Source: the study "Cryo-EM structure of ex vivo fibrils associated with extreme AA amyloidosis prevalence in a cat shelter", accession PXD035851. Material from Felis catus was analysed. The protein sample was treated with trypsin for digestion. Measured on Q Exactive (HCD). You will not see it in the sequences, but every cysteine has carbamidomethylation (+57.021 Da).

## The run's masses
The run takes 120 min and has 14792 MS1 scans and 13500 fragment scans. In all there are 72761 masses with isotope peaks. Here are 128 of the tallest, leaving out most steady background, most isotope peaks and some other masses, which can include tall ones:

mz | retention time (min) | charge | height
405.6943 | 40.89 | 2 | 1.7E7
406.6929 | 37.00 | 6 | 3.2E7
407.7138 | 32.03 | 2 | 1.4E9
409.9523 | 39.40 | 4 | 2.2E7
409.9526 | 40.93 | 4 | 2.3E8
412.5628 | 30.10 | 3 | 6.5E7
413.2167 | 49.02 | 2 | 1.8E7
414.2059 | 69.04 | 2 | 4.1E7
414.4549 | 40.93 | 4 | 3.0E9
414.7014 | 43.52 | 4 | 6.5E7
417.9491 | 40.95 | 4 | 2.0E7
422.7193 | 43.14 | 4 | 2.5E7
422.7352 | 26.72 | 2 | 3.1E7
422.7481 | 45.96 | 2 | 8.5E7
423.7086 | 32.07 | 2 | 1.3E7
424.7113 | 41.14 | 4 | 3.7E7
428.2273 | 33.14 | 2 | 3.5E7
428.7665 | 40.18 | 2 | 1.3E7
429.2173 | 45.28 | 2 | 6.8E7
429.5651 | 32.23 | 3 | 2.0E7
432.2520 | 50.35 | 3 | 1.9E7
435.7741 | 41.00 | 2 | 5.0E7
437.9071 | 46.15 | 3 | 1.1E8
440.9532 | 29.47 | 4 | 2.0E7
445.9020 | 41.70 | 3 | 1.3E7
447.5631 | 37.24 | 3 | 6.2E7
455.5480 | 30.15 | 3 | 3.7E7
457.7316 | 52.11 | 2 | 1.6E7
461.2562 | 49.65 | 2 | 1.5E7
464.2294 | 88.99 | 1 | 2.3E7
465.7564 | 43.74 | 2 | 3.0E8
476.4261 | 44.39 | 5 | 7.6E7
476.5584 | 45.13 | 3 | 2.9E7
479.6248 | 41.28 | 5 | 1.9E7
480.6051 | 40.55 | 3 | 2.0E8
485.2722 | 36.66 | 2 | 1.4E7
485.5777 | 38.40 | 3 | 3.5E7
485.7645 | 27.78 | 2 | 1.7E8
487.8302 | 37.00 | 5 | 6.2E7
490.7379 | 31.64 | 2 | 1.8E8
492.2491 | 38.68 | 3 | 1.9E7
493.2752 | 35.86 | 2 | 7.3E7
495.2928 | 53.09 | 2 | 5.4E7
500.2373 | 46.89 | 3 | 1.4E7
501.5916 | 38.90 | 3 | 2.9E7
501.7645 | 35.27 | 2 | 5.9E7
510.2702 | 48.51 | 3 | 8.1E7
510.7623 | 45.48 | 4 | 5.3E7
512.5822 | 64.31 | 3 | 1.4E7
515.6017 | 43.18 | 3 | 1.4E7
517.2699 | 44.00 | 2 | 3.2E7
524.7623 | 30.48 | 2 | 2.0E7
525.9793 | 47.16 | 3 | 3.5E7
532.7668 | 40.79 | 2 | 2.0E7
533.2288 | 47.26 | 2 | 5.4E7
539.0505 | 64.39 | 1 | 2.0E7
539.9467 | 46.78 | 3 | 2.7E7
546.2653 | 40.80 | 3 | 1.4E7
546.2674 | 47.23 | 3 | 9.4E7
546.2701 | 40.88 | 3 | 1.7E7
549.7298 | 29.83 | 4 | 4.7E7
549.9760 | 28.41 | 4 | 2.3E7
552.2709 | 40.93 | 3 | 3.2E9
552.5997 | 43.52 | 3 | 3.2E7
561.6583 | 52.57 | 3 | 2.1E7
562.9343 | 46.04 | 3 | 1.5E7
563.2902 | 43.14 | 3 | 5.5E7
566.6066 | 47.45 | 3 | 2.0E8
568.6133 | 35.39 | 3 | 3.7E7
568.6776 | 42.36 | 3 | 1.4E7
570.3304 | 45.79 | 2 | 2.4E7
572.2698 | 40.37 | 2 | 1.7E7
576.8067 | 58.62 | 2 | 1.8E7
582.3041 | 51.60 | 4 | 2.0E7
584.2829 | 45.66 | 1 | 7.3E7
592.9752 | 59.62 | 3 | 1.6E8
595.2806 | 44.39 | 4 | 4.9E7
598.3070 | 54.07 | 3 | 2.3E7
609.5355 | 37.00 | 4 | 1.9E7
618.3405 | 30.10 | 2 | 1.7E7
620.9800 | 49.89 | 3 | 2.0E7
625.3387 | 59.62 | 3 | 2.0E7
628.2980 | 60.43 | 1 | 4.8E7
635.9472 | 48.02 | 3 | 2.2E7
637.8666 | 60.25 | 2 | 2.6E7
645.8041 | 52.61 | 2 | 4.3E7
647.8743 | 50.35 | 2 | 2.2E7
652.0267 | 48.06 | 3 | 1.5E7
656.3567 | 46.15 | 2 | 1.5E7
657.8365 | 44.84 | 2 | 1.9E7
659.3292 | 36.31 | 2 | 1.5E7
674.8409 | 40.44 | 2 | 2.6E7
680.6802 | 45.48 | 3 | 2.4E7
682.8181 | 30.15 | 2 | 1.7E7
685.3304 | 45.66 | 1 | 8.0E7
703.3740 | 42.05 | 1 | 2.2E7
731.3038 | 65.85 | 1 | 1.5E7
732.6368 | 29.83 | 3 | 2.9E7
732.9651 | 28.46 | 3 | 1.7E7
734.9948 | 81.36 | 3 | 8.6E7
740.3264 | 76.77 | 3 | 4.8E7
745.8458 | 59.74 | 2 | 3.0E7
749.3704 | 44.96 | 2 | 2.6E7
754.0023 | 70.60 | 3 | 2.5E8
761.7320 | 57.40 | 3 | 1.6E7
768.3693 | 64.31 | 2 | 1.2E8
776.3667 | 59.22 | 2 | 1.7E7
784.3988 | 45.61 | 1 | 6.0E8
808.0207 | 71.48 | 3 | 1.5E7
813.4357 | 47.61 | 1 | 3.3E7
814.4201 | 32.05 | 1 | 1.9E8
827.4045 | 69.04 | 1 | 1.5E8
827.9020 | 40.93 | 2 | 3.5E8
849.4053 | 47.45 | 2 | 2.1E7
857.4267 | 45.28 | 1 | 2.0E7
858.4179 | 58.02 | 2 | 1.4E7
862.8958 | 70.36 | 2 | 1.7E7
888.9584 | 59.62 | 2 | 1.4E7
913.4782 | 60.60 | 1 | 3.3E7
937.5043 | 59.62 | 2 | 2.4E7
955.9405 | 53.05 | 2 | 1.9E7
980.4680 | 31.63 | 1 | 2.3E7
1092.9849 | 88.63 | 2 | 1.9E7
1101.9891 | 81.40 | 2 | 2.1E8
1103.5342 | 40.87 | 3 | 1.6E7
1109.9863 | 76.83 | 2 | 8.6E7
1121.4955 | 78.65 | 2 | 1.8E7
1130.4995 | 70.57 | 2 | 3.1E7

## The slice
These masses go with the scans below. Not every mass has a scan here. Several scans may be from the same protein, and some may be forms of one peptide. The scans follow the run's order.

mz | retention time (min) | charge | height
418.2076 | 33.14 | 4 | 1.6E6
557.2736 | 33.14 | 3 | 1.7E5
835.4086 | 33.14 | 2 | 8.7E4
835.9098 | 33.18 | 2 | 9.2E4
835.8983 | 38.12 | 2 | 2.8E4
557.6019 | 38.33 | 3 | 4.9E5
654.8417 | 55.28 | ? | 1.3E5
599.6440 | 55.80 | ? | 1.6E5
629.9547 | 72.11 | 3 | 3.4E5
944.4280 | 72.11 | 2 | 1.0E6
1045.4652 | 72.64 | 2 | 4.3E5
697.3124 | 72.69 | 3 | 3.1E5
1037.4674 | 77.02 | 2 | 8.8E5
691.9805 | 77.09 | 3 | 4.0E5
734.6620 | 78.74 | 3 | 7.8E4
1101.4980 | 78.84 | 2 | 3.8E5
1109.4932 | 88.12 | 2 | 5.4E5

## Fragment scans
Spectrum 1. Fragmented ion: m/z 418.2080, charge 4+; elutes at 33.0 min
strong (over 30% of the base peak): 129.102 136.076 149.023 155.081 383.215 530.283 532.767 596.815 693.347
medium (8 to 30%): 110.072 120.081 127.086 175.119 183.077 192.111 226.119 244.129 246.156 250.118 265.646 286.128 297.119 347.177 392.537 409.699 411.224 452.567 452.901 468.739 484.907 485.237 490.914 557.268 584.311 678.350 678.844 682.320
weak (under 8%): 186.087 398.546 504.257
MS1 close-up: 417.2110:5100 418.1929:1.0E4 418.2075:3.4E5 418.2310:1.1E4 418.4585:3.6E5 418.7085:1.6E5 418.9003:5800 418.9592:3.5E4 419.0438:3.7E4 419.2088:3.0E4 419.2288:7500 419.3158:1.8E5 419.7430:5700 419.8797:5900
Peptide call: EANYKGADKYFHAR
Est. probability: 99%
Alternatives: -
From: a variant or close relative of Serum amyloid A protein (SAA1, P19707)
Annotated peaks: H immonium at 110.07, F immonium at 120.08, Y immonium at 136.08, y_1 at 175.12, b_2-H2O at 183.08, internal-AN at 186.09, y_3^2 at 192.11, internal-DK at 244.13, y_2 at 246.16, y_4^2 at 265.65, b_3-H2O at 297.12, y_5^2 at 347.18, y_3 at 383.22, y_6^2 at 411.22, y_11^3 at 452.57, y_11^3 M+1 at 452.90, y_7^2 at 468.74, y_8^2 at 504.26, y_4 at 530.28, y_9^2 at 532.77, y_10^2 at 596.82, y_11^2 at 678.35, y_5 at 693.35

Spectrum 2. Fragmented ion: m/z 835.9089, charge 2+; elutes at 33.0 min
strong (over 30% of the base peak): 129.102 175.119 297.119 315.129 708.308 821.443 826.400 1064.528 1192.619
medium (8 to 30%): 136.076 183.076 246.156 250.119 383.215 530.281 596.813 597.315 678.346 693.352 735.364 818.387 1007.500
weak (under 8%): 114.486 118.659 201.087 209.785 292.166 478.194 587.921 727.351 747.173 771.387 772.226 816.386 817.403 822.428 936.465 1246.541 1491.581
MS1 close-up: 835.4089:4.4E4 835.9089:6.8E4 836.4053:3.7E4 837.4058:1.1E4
Peptide call: EANYKGADKYFHAR selected as M+1
Est. probability: 99%
Alternatives: -
From: a variant or close relative of Serum amyloid A protein (SAA1, P19707)
Annotated peaks: Y immonium at 136.08, y_1 at 175.12, b_2-H2O at 183.08, b_2 at 201.09, y_2 at 246.16, internal-YK at 292.17, b_3-H2O at 297.12, b_3 at 315.13, y_3 at 383.22, b_4 at 478.19, y_4 at 530.28, y_10^2 at 596.81, y_10^2 M+1 at 597.32, y_11^2 at 678.35, y_5 at 693.35, y_12^2 at 735.36, y_6 at 821.44, p-H2O^2 at 826.40, y_7 at 936.47, y_8 at 1007.50, y_9 at 1064.53, y_10 at 1192.62

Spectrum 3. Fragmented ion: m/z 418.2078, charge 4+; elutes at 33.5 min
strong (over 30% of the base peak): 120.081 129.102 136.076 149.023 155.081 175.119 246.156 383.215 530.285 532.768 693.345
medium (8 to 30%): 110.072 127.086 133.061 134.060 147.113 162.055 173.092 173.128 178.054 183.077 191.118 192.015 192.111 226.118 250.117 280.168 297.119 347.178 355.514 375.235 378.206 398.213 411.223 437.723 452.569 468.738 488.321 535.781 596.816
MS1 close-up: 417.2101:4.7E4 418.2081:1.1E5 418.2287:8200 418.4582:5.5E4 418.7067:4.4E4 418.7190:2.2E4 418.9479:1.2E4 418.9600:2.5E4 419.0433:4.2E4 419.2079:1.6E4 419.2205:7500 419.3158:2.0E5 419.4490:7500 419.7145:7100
Same precursor as scan 1. Shared peaks include scan 1's y_4, y_5, y_5^2, y_6^2, y_7^2, y_9^2, y_10^2 and y_11^3.
Peptide call: EANYKGADKYFHAR
Est. probability: 99%
Alternatives: -
From: a variant or close relative of Serum amyloid A protein (SAA1, P19707)
Annotated peaks: H immonium at 110.07, F immonium at 120.08, Y immonium at 136.08, a_2 at 173.09, y_1 at 175.12, b_2-H2O at 183.08, y_3^2 at 192.11, y_2 at 246.16, b_3-H2O at 297.12, y_5^2 at 347.18, y_9^3 at 355.51, y_3 at 383.22, y_10^3 at 398.21, y_6^2 at 411.22, y_11^3 at 452.57, y_7^2 at 468.74, y_4 at 530.29, y_9^2 at 532.77, y_10^2 at 596.82, y_5 at 693.35

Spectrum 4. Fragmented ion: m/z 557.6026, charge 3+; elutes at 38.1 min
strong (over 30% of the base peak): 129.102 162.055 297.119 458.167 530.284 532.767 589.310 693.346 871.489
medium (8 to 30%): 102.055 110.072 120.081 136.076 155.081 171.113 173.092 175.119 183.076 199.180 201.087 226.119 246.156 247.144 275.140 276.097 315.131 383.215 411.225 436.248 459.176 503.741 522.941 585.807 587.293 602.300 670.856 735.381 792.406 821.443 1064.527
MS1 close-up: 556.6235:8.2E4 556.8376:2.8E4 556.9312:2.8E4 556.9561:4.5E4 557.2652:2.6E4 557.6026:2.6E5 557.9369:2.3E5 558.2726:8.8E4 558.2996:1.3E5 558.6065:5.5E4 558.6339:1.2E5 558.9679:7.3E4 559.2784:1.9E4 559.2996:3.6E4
Compared with scan 1, this peptide measures about 0.98 Da heavier. Recurring here: that scan's y_1, y_2, y_3, y_4, y_5, y_6^2 and y_9^2.
Peptide call: EAN(deam)YKGADKYFHAR
Est. probability: 55%
Alternatives: EANYKGADKYFHAR selected as M+1, probability 35%
From: a variant or close relative of Serum amyloid A protein (SAA1, P19707)
Annotated peaks for the leading candidate: a_1 at 102.06, H immonium at 110.07, F immonium at 120.08, Y immonium at 136.08, a_2 at 173.09, y_1 at 175.12, b_2-H2O at 183.08, b_2 at 201.09, y_2 at 246.16, y_3 at 383.22, y_6^2 at 411.23, y_4 at 530.28, y_9^2 at 532.77, y_5 at 693.35, y_6 at 821.44, y_9 at 1064.53

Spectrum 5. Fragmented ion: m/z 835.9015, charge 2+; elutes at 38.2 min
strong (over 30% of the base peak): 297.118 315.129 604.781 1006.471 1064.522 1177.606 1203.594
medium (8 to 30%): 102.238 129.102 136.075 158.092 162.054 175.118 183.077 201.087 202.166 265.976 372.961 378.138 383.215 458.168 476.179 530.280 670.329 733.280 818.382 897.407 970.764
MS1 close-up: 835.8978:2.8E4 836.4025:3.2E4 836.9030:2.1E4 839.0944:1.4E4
Peptide call: EANYKGADKYFHAR selected as M+1
Est. probability: 40%
Alternatives: EAN(deam)YKGADKYFHAR, probability 35%
From: a variant or close relative of Serum amyloid A protein (SAA1, P19707), if the peptide is right
Annotated peaks for the leading candidate: Y immonium at 136.08, y_1-NH3 at 158.09, y_1 at 175.12, b_2-H2O at 183.08, b_2 at 201.09, b_3-H2O at 297.12, b_3 at 315.13, y_3 at 383.22, y_4 at 530.28, y_9 at 1064.52

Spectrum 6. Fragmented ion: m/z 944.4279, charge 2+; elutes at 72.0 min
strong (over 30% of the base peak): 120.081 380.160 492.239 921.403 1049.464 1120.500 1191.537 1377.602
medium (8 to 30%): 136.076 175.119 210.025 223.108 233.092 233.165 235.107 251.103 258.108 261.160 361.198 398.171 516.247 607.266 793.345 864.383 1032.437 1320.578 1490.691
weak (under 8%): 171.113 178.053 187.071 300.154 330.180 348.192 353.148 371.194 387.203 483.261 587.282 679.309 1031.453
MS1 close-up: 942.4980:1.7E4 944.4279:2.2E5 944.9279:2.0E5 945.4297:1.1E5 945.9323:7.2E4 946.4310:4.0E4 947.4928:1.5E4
Peptide call: YSFLGEAAQGAWDMWR
Est. probability: 99%
Alternatives: -
From: Serum amyloid A protein (SAA1, P19707)
Annotated peaks: F immonium at 120.08, Y immonium at 136.08, internal-LG at 171.11, y_1 at 175.12, internal-GE at 187.07, a_2 at 223.11, b_2-H2O at 233.09, internal-FL-CO at 233.17, internal-SF at 235.11, b_2 at 251.10, internal-GEA at 258.11, internal-FL at 261.16, internal-LGE at 300.15, internal-SFL-H2O at 330.18, internal-SFL at 348.19, y_2 at 361.20, internal-LGEA at 371.19, b_3-H2O at 380.16, b_3 at 398.17, y_3 at 492.24, y_4 at 607.27, b_6-H2O at 679.31, y_5 at 793.35, y_6 at 864.38, y_7 at 921.40, y_8-H2O at 1031.45, y_8-NH3 at 1032.44, y_8 at 1049.46, y_9 at 1120.50, y_10 at 1191.54, y_11 at 1320.58, y_12 at 1377.60, y_13 at 1490.69

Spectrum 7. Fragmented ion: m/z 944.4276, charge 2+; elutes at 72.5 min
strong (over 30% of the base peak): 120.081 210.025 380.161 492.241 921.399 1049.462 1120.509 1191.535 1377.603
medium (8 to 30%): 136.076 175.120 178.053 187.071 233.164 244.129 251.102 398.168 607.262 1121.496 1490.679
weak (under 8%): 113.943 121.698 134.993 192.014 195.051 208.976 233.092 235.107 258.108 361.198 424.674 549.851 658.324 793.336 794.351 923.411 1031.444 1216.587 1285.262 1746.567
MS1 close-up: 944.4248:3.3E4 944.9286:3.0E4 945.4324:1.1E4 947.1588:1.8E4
The same precursor as scan 6. Recurring here: that scan's y_4, y_5, y_7, y_8, y_9, y_10, y_12 and y_13.
Peptide call: YSFLGEAAQGAWDMWR
Est. probability: 99%
Alternatives: -
From: Serum amyloid A protein (SAA1, P19707)
Annotated peaks: F immonium at 120.08, Y immonium at 136.08, y_1 at 175.12, internal-GE at 187.07, b_2-H2O at 233.09, internal-SF at 235.11, b_2 at 251.10, internal-GEA at 258.11, y_2 at 361.20, b_3-H2O at 380.16, b_3 at 398.17, y_3 at 492.24, y_4 at 607.26, y_5 at 793.34, y_7 at 921.40, y_8-H2O at 1031.44, y_8 at 1049.46, y_9 at 1120.51, y_10 at 1191.54, y_12 at 1377.60, y_13 at 1490.68

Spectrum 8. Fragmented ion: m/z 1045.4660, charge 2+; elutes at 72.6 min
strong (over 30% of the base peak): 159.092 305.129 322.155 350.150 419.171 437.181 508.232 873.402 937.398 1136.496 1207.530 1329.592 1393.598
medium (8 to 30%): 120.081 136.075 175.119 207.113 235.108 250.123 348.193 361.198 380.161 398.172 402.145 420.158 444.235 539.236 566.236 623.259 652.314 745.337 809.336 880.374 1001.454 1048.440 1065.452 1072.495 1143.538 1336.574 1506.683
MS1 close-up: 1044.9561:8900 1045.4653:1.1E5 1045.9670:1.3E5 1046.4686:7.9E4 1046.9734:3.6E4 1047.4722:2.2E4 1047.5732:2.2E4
Against scan 6, the neutral mass is about 202.08 Da heavier. Shared peaks include that scan's y_1 and y_2. Moved by the same mass: that scan's y_4 to 809.34 (y_5 here), y_10 to 1393.60 (y_12 here).
Peptide call: WYSFLGEAAQGAWDM(ox)WR
Est. probability: 99%
Alternatives: -
From: Serum amyloid A protein (SAA1, P19707)
Annotated peaks: F immonium at 120.08, Y immonium at 136.08, W immonium at 159.09, y_1 at 175.12, internal-SF-CO at 207.11, internal-SF at 235.11, a_2 at 322.16, internal-SFL at 348.19, b_2 at 350.15, y_2 at 361.20, internal-YSF-H2O at 380.16, internal-YSF at 398.17, b_3-H2O at 419.17, b_3 at 437.18, y_3-CH4SO at 444.24, y_3 at 508.23, b_4-H2O at 566.24, y_4 at 623.26, y_13-NH3^2 at 745.34, y_5 at 809.34, y_7-CH4SO at 873.40, y_6 at 880.37, y_7 at 937.40, y_8-CH4SO at 1001.45, y_8-NH3 at 1048.44, y_8 at 1065.45, y_9-CH4SO at 1072.50, y_9 at 1136.50, y_10-CH4SO at 1143.54, y_10 at 1207.53, y_12-CH4SO at 1329.59, y_11 at 1336.57, y_12 at 1393.60, y_13 at 1506.68

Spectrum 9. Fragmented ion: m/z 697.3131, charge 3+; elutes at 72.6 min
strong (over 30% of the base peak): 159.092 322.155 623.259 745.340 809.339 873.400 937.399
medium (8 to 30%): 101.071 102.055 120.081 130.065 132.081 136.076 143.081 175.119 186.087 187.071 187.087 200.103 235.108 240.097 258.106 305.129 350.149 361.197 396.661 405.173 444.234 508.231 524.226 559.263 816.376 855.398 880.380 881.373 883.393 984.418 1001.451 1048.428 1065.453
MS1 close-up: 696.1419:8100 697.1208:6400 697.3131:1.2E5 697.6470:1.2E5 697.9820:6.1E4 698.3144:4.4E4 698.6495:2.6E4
Same neutral mass as scan 8, in a different charge state and at about the same time. The peaks in common include scan 8's y_1, y_2, y_3, y_4, y_5, y_6, y_7 and y_8.
Peptide call: WYSFLGEAAQGAWDM(ox)WR
Est. probability: 99%
Alternatives: -
From: Serum amyloid A protein (SAA1, P19707)
Annotated peaks: Q immonium at 101.07, E immonium at 102.06, F immonium at 120.08, Y immonium at 136.08, internal-AA at 143.08, W immonium at 159.09, y_1 at 175.12, internal-QG at 186.09, internal-GE at 187.07, internal-AQ at 200.10, internal-SF at 235.11, internal-GEA-H2O at 240.10, internal-GEA at 258.11, a_2 at 322.16, b_2 at 350.15, y_2 at 361.20, y_5-NH3^2 at 396.66, y_5^2 at 405.17, y_3-CH4SO at 444.23, y_3 at 508.23, y_8-H2O^2 at 524.23, y_4-CH4SO at 559.26, y_4 at 623.26, y_5-CH4SO at 745.34, y_5 at 809.34, y_6-CH4SO at 816.38, a_7 at 855.40, y_7-CH4SO at 873.40, y_6 at 880.38, b_7 at 883.39, y_7 at 937.40, y_8-CH4SO at 1001.45, y_8-NH3 at 1048.43, y_8 at 1065.45

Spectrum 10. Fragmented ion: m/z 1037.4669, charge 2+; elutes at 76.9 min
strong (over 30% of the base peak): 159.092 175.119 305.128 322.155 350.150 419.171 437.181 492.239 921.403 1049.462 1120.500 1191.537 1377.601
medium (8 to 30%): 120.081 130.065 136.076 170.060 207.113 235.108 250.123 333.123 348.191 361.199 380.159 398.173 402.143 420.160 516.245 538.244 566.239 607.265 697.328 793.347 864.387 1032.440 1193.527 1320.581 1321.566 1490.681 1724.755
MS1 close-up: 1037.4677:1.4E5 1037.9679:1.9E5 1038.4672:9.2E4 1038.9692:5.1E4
Relative to scan 8, this peptide measures about 16.00 Da lighter. The peaks in common include scan 8's b_2, b_3, y_1 and y_2. Moved by the same mass: scan 8's y_3 to 492.24, y_4 to 607.27, y_5 to 793.35, y_6 to 864.39, y_7 to 921.40.
Peptide call: WYSFLGEAAQGAWDMWR
Est. probability: 99%
Alternatives: -
From: Serum amyloid A protein (SAA1, P19707)
Annotated peaks: F immonium at 120.08, Y immonium at 136.08, W immonium at 159.09, y_1 at 175.12, internal-SF-CO at 207.11, internal-SF at 235.11, a_2 at 322.16, internal-SFL at 348.19, b_2 at 350.15, y_2 at 361.20, internal-YSF-H2O at 380.16, internal-YSF at 398.17, b_3-H2O at 419.17, b_3 at 437.18, y_3 at 492.24, b_4-H2O at 566.24, y_4 at 607.27, b_5 at 697.33, y_5 at 793.35, y_6 at 864.39, y_7 at 921.40, y_8-NH3 at 1032.44, y_8 at 1049.46, y_9 at 1120.50, y_10 at 1191.54, b_11-NH3 at 1193.53, y_11 at 1320.58, y_12 at 1377.60, y_13 at 1490.68

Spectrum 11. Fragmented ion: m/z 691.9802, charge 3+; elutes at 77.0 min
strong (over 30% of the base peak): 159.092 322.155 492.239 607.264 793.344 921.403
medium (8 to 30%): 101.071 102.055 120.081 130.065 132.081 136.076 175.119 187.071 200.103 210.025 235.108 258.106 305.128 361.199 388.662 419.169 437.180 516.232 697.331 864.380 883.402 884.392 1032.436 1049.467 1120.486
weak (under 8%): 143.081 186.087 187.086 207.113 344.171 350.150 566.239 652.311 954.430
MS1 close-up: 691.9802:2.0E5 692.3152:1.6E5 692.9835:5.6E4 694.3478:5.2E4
Same neutral mass as scan 10, in a different charge state and at about the same time. Recurring here: that scan's y_2, y_3, y_4, y_5, y_6, y_7, y_8 and y_9.
Peptide call: WYSFLGEAAQGAWDMWR
Est. probability: 99%
Alternatives: -
From: Serum amyloid A protein (SAA1, P19707)
Annotated peaks: Q immonium at 101.07, E immonium at 102.06, F immonium at 120.08, Y immonium at 136.08, internal-AA at 143.08, W immonium at 159.09, y_1 at 175.12, internal-QG at 186.09, internal-GE at 187.07, internal-AQ at 200.10, internal-SF-CO at 207.11, internal-SF at 235.11, internal-GEA at 258.11, a_2 at 322.16, y_2-NH3 at 344.17, b_2 at 350.15, y_2 at 361.20, y_5-NH3^2 at 388.66, b_3-H2O at 419.17, b_3 at 437.18, y_3 at 492.24, y_8-H2O^2 at 516.23, b_4-H2O at 566.24, y_4 at 607.26, b_5 at 697.33, y_5 at 793.34, y_6 at 864.38, b_7 at 883.40, y_7 at 921.40, b_8 at 954.43, y_8-NH3 at 1032.44, y_8 at 1049.47, y_9 at 1120.49

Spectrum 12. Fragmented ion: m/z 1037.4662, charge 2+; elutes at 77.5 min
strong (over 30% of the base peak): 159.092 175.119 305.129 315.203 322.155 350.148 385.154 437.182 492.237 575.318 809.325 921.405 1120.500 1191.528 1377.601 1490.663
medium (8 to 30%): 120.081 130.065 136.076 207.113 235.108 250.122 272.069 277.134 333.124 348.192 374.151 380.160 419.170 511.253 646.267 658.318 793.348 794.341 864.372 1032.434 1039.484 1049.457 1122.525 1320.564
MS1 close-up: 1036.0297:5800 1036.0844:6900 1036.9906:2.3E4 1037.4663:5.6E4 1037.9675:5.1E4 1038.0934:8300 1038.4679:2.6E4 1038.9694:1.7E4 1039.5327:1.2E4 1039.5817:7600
Same neutral mass as scan 11, in a different charge state. Recurring here: that scan's b_3, y_1, y_3, y_5, y_6, y_7, y_8 and y_9.
Peptide call: WYSFLGEAAQGAWDMWR
Est. probability: 99%
Alternatives: -
From: Serum amyloid A protein (SAA1, P19707)
Annotated peaks: F immonium at 120.08, Y immonium at 136.08, W immonium at 159.09, y_1 at 175.12, internal-SF-CO at 207.11, internal-SF at 235.11, a_2 at 322.16, internal-SFL at 348.19, b_2 at 350.15, b_3-H2O at 419.17, b_3 at 437.18, y_3 at 492.24, internal-YSFL at 511.25, y_5 at 793.35, y_6 at 864.37, y_7 at 921.41, y_8-NH3 at 1032.43, y_8 at 1049.46, y_9 at 1120.50, y_10 at 1191.53, y_11 at 1320.56, y_12 at 1377.60, y_13 at 1490.66

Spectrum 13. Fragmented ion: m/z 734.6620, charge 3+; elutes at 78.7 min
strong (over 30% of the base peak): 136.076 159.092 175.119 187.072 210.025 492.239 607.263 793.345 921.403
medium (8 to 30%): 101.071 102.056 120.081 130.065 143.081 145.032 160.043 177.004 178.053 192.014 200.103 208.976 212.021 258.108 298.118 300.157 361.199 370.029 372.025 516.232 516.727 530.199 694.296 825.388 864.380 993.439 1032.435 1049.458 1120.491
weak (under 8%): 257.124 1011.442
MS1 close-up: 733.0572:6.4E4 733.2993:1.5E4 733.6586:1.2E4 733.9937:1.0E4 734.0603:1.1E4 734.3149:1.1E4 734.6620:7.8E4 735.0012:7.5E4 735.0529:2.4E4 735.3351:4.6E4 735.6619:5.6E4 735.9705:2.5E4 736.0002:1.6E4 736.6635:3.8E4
Relative to scan 10, the neutral mass is about 128.04 Da heavier. Shared peaks include that scan's y_2, y_3, y_4, y_5, y_6, y_7, y_8 and y_9. Moved by the same mass: that scan's b_5 to 825.39 (b_6 here).
Peptide call: QWYSFLGEAAQGAWDMWR
Est. probability: 90%
Alternatives: -
From: Serum amyloid A protein (SAA1, P19707)
Annotated peaks: a_1 at 101.07, E immonium at 102.06, F immonium at 120.08, Y immonium at 136.08, internal-AA at 143.08, W immonium at 159.09, y_1 at 175.12, internal-GE at 187.07, internal-AQ at 200.10, internal-AQG at 257.12, internal-GEA at 258.11, b_2-NH3 at 298.12, internal-LGE at 300.16, y_2 at 361.20, y_3 at 492.24, y_8-H2O^2 at 516.23, y_8-NH3^2 at 516.73, y_4 at 607.26, b_5-H2O at 694.30, y_5 at 793.35, b_6 at 825.39, y_6 at 864.38, y_7 at 921.40, b_8-H2O at 993.44, b_8 at 1011.44, y_8-NH3 at 1032.44, y_8 at 1049.46, y_9 at 1120.49

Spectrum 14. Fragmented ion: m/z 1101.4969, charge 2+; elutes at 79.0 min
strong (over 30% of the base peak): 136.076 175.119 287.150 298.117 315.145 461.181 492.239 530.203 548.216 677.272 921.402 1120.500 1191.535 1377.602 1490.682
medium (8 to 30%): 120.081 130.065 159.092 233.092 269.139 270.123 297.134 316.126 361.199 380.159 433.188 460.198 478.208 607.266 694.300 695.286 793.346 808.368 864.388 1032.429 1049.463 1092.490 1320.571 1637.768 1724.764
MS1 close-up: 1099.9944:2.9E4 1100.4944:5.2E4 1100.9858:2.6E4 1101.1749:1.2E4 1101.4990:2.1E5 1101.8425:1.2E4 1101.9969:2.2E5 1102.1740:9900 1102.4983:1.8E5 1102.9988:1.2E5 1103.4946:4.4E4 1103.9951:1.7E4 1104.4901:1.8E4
Same neutral mass as scan 13, in a different charge state and at about the same time. Recurring here: that scan's y_2, y_3, y_4, y_5, y_6, y_7, y_8 and y_9.
Peptide call: QWYSFLGEAAQGAWDMWR
Est. probability: 99%
Alternatives: -
From: Serum amyloid A protein (SAA1, P19707)
Annotated peaks: F immonium at 120.08, Y immonium at 136.08, W immonium at 159.09, y_1 at 175.12, a_2 at 287.15, b_2-H2O at 297.13, b_2-NH3 at 298.12, b_2 at 315.15, y_2 at 361.20, b_3-H2O at 460.20, b_3-NH3 at 461.18, b_3 at 478.21, y_3 at 492.24, b_4-NH3 at 548.22, y_4 at 607.27, b_5-H2O at 694.30, b_5-NH3 at 695.29, y_5 at 793.35, b_6-NH3 at 808.37, y_6 at 864.39, y_7 at 921.40, y_8-NH3 at 1032.43, y_8 at 1049.46, p-H2O^2 at 1092.49, y_9 at 1120.50, y_10 at 1191.54, y_11 at 1320.57, y_12 at 1377.60, y_13 at 1490.68, y_14 at 1637.77

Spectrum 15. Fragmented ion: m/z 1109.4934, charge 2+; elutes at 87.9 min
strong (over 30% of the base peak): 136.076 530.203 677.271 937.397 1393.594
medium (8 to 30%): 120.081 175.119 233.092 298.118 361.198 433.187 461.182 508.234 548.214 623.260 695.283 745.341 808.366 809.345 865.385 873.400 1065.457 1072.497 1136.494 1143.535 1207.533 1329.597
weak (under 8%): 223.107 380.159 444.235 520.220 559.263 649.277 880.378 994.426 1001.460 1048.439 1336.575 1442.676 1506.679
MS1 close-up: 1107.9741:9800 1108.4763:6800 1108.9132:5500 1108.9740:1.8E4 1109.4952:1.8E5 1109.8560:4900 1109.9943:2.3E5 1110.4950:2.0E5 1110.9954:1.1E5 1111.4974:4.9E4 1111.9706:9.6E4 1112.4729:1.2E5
Against scan 14, this peptide measures about 15.99 Da heavier. The peaks in common include scan 14's y_1 and y_2. Shifted by that mass: scan 14's y_3 to 508.23, y_4 to 623.26, y_5 to 809.35, y_6 to 880.38, y_7 to 937.40.
Peptide call: QWYSFLGEAAQGAWDM(ox)WR
Est. probability: 99%
Alternatives: -
From: Serum amyloid A protein (SAA1, P19707)
Annotated peaks: F immonium at 120.08, Y immonium at 136.08, y_1 at 175.12, b_2-NH3 at 298.12, y_2 at 361.20, y_3-CH4SO at 444.24, b_3-NH3 at 461.18, y_3 at 508.23, b_4-NH3 at 548.21, y_4-CH4SO at 559.26, y_4 at 623.26, b_5-NH3 at 695.28, y_5-CH4SO at 745.34, b_6-NH3 at 808.37, y_5 at 809.35, b_7-NH3 at 865.39, y_7-CH4SO at 873.40, y_6 at 880.38, y_7 at 937.40, b_8-NH3 at 994.43, y_8-CH4SO at 1001.46, y_8-NH3 at 1048.44, y_8 at 1065.46, y_9-CH4SO at 1072.50, y_9 at 1136.49, y_10-CH4SO at 1143.54, y_10 at 1207.53, y_12-CH4SO at 1329.60, y_11 at 1336.58, y_12 at 1393.59, y_13-CH4SO at 1442.68, y_13 at 1506.68

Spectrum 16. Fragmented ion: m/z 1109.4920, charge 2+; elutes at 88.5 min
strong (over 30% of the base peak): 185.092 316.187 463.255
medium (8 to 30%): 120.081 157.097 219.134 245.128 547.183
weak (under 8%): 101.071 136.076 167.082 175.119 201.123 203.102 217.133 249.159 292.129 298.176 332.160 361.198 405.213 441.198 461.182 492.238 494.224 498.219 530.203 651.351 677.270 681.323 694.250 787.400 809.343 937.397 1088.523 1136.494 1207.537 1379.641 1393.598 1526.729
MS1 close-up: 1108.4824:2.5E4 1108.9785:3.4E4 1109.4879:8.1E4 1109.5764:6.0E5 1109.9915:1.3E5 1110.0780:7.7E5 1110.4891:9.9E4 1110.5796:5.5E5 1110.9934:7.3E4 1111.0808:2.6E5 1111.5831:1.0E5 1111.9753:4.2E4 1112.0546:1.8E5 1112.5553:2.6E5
Same precursor as scan 15. Recurring here: that scan's y_1, y_2, y_5, y_7, y_9, y_10 and y_12.
Peptide call: QWYSFLGEAAQGAWDM(ox)WR
Est. probability: 75%
Alternatives: QWYSFLGEAAQGAW(ox)DMWR, probability 10%
From: Serum amyloid A protein (SAA1, P19707)
Annotated peaks for the leading candidate: a_1 at 101.07, F immonium at 120.08, Y immonium at 136.08, y_1 at 175.12, y_2 at 361.20, b_3-NH3 at 461.18, y_5 at 809.34, y_7 at 937.40, y_9 at 1136.49, y_10 at 1207.54, y_12 at 1393.60

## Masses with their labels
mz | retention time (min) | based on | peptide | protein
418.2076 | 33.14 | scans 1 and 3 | EANYKGADKYFHAR | a variant or close relative of SAA1
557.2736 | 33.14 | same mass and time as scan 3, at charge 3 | EANYKGADKYFHAR | a variant or close relative of SAA1
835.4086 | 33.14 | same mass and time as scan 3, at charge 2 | EANYKGADKYFHAR | a variant or close relative of SAA1
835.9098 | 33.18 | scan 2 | EANYKGADKYFHAR selected as M+1 | a variant or close relative of SAA1
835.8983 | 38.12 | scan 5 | EANYKGADKYFHAR selected as M+1 (only a guess) | a variant or close relative of SAA1, if the peptide is right
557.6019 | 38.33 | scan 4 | EAN(deam)YKGADKYFHAR (uncertain) | a variant or close relative of SAA1
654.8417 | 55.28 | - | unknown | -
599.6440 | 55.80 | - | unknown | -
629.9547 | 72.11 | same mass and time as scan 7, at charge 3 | YSFLGEAAQGAWDMWR | SAA1
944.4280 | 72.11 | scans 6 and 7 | YSFLGEAAQGAWDMWR | SAA1
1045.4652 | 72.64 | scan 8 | WYSFLGEAAQGAWDM(ox)WR | SAA1
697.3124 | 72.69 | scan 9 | WYSFLGEAAQGAWDM(ox)WR | SAA1
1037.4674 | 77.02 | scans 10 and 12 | WYSFLGEAAQGAWDMWR | SAA1
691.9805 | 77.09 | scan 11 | WYSFLGEAAQGAWDMWR | SAA1
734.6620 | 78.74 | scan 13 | QWYSFLGEAAQGAWDMWR | SAA1
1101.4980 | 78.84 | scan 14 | QWYSFLGEAAQGAWDMWR | SAA1
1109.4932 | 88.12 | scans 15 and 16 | QWYSFLGEAAQGAWDM(ox)WR | SAA1

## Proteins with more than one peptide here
- Scans 1, 2, 3, 4, 6, 7, 8, 9, 10, 11, 12, 13, 14, 15 and 16: 4 peptides of Serum amyloid A protein (SAA1, P19707) or of its close relatives. Scan 5 may belong here too.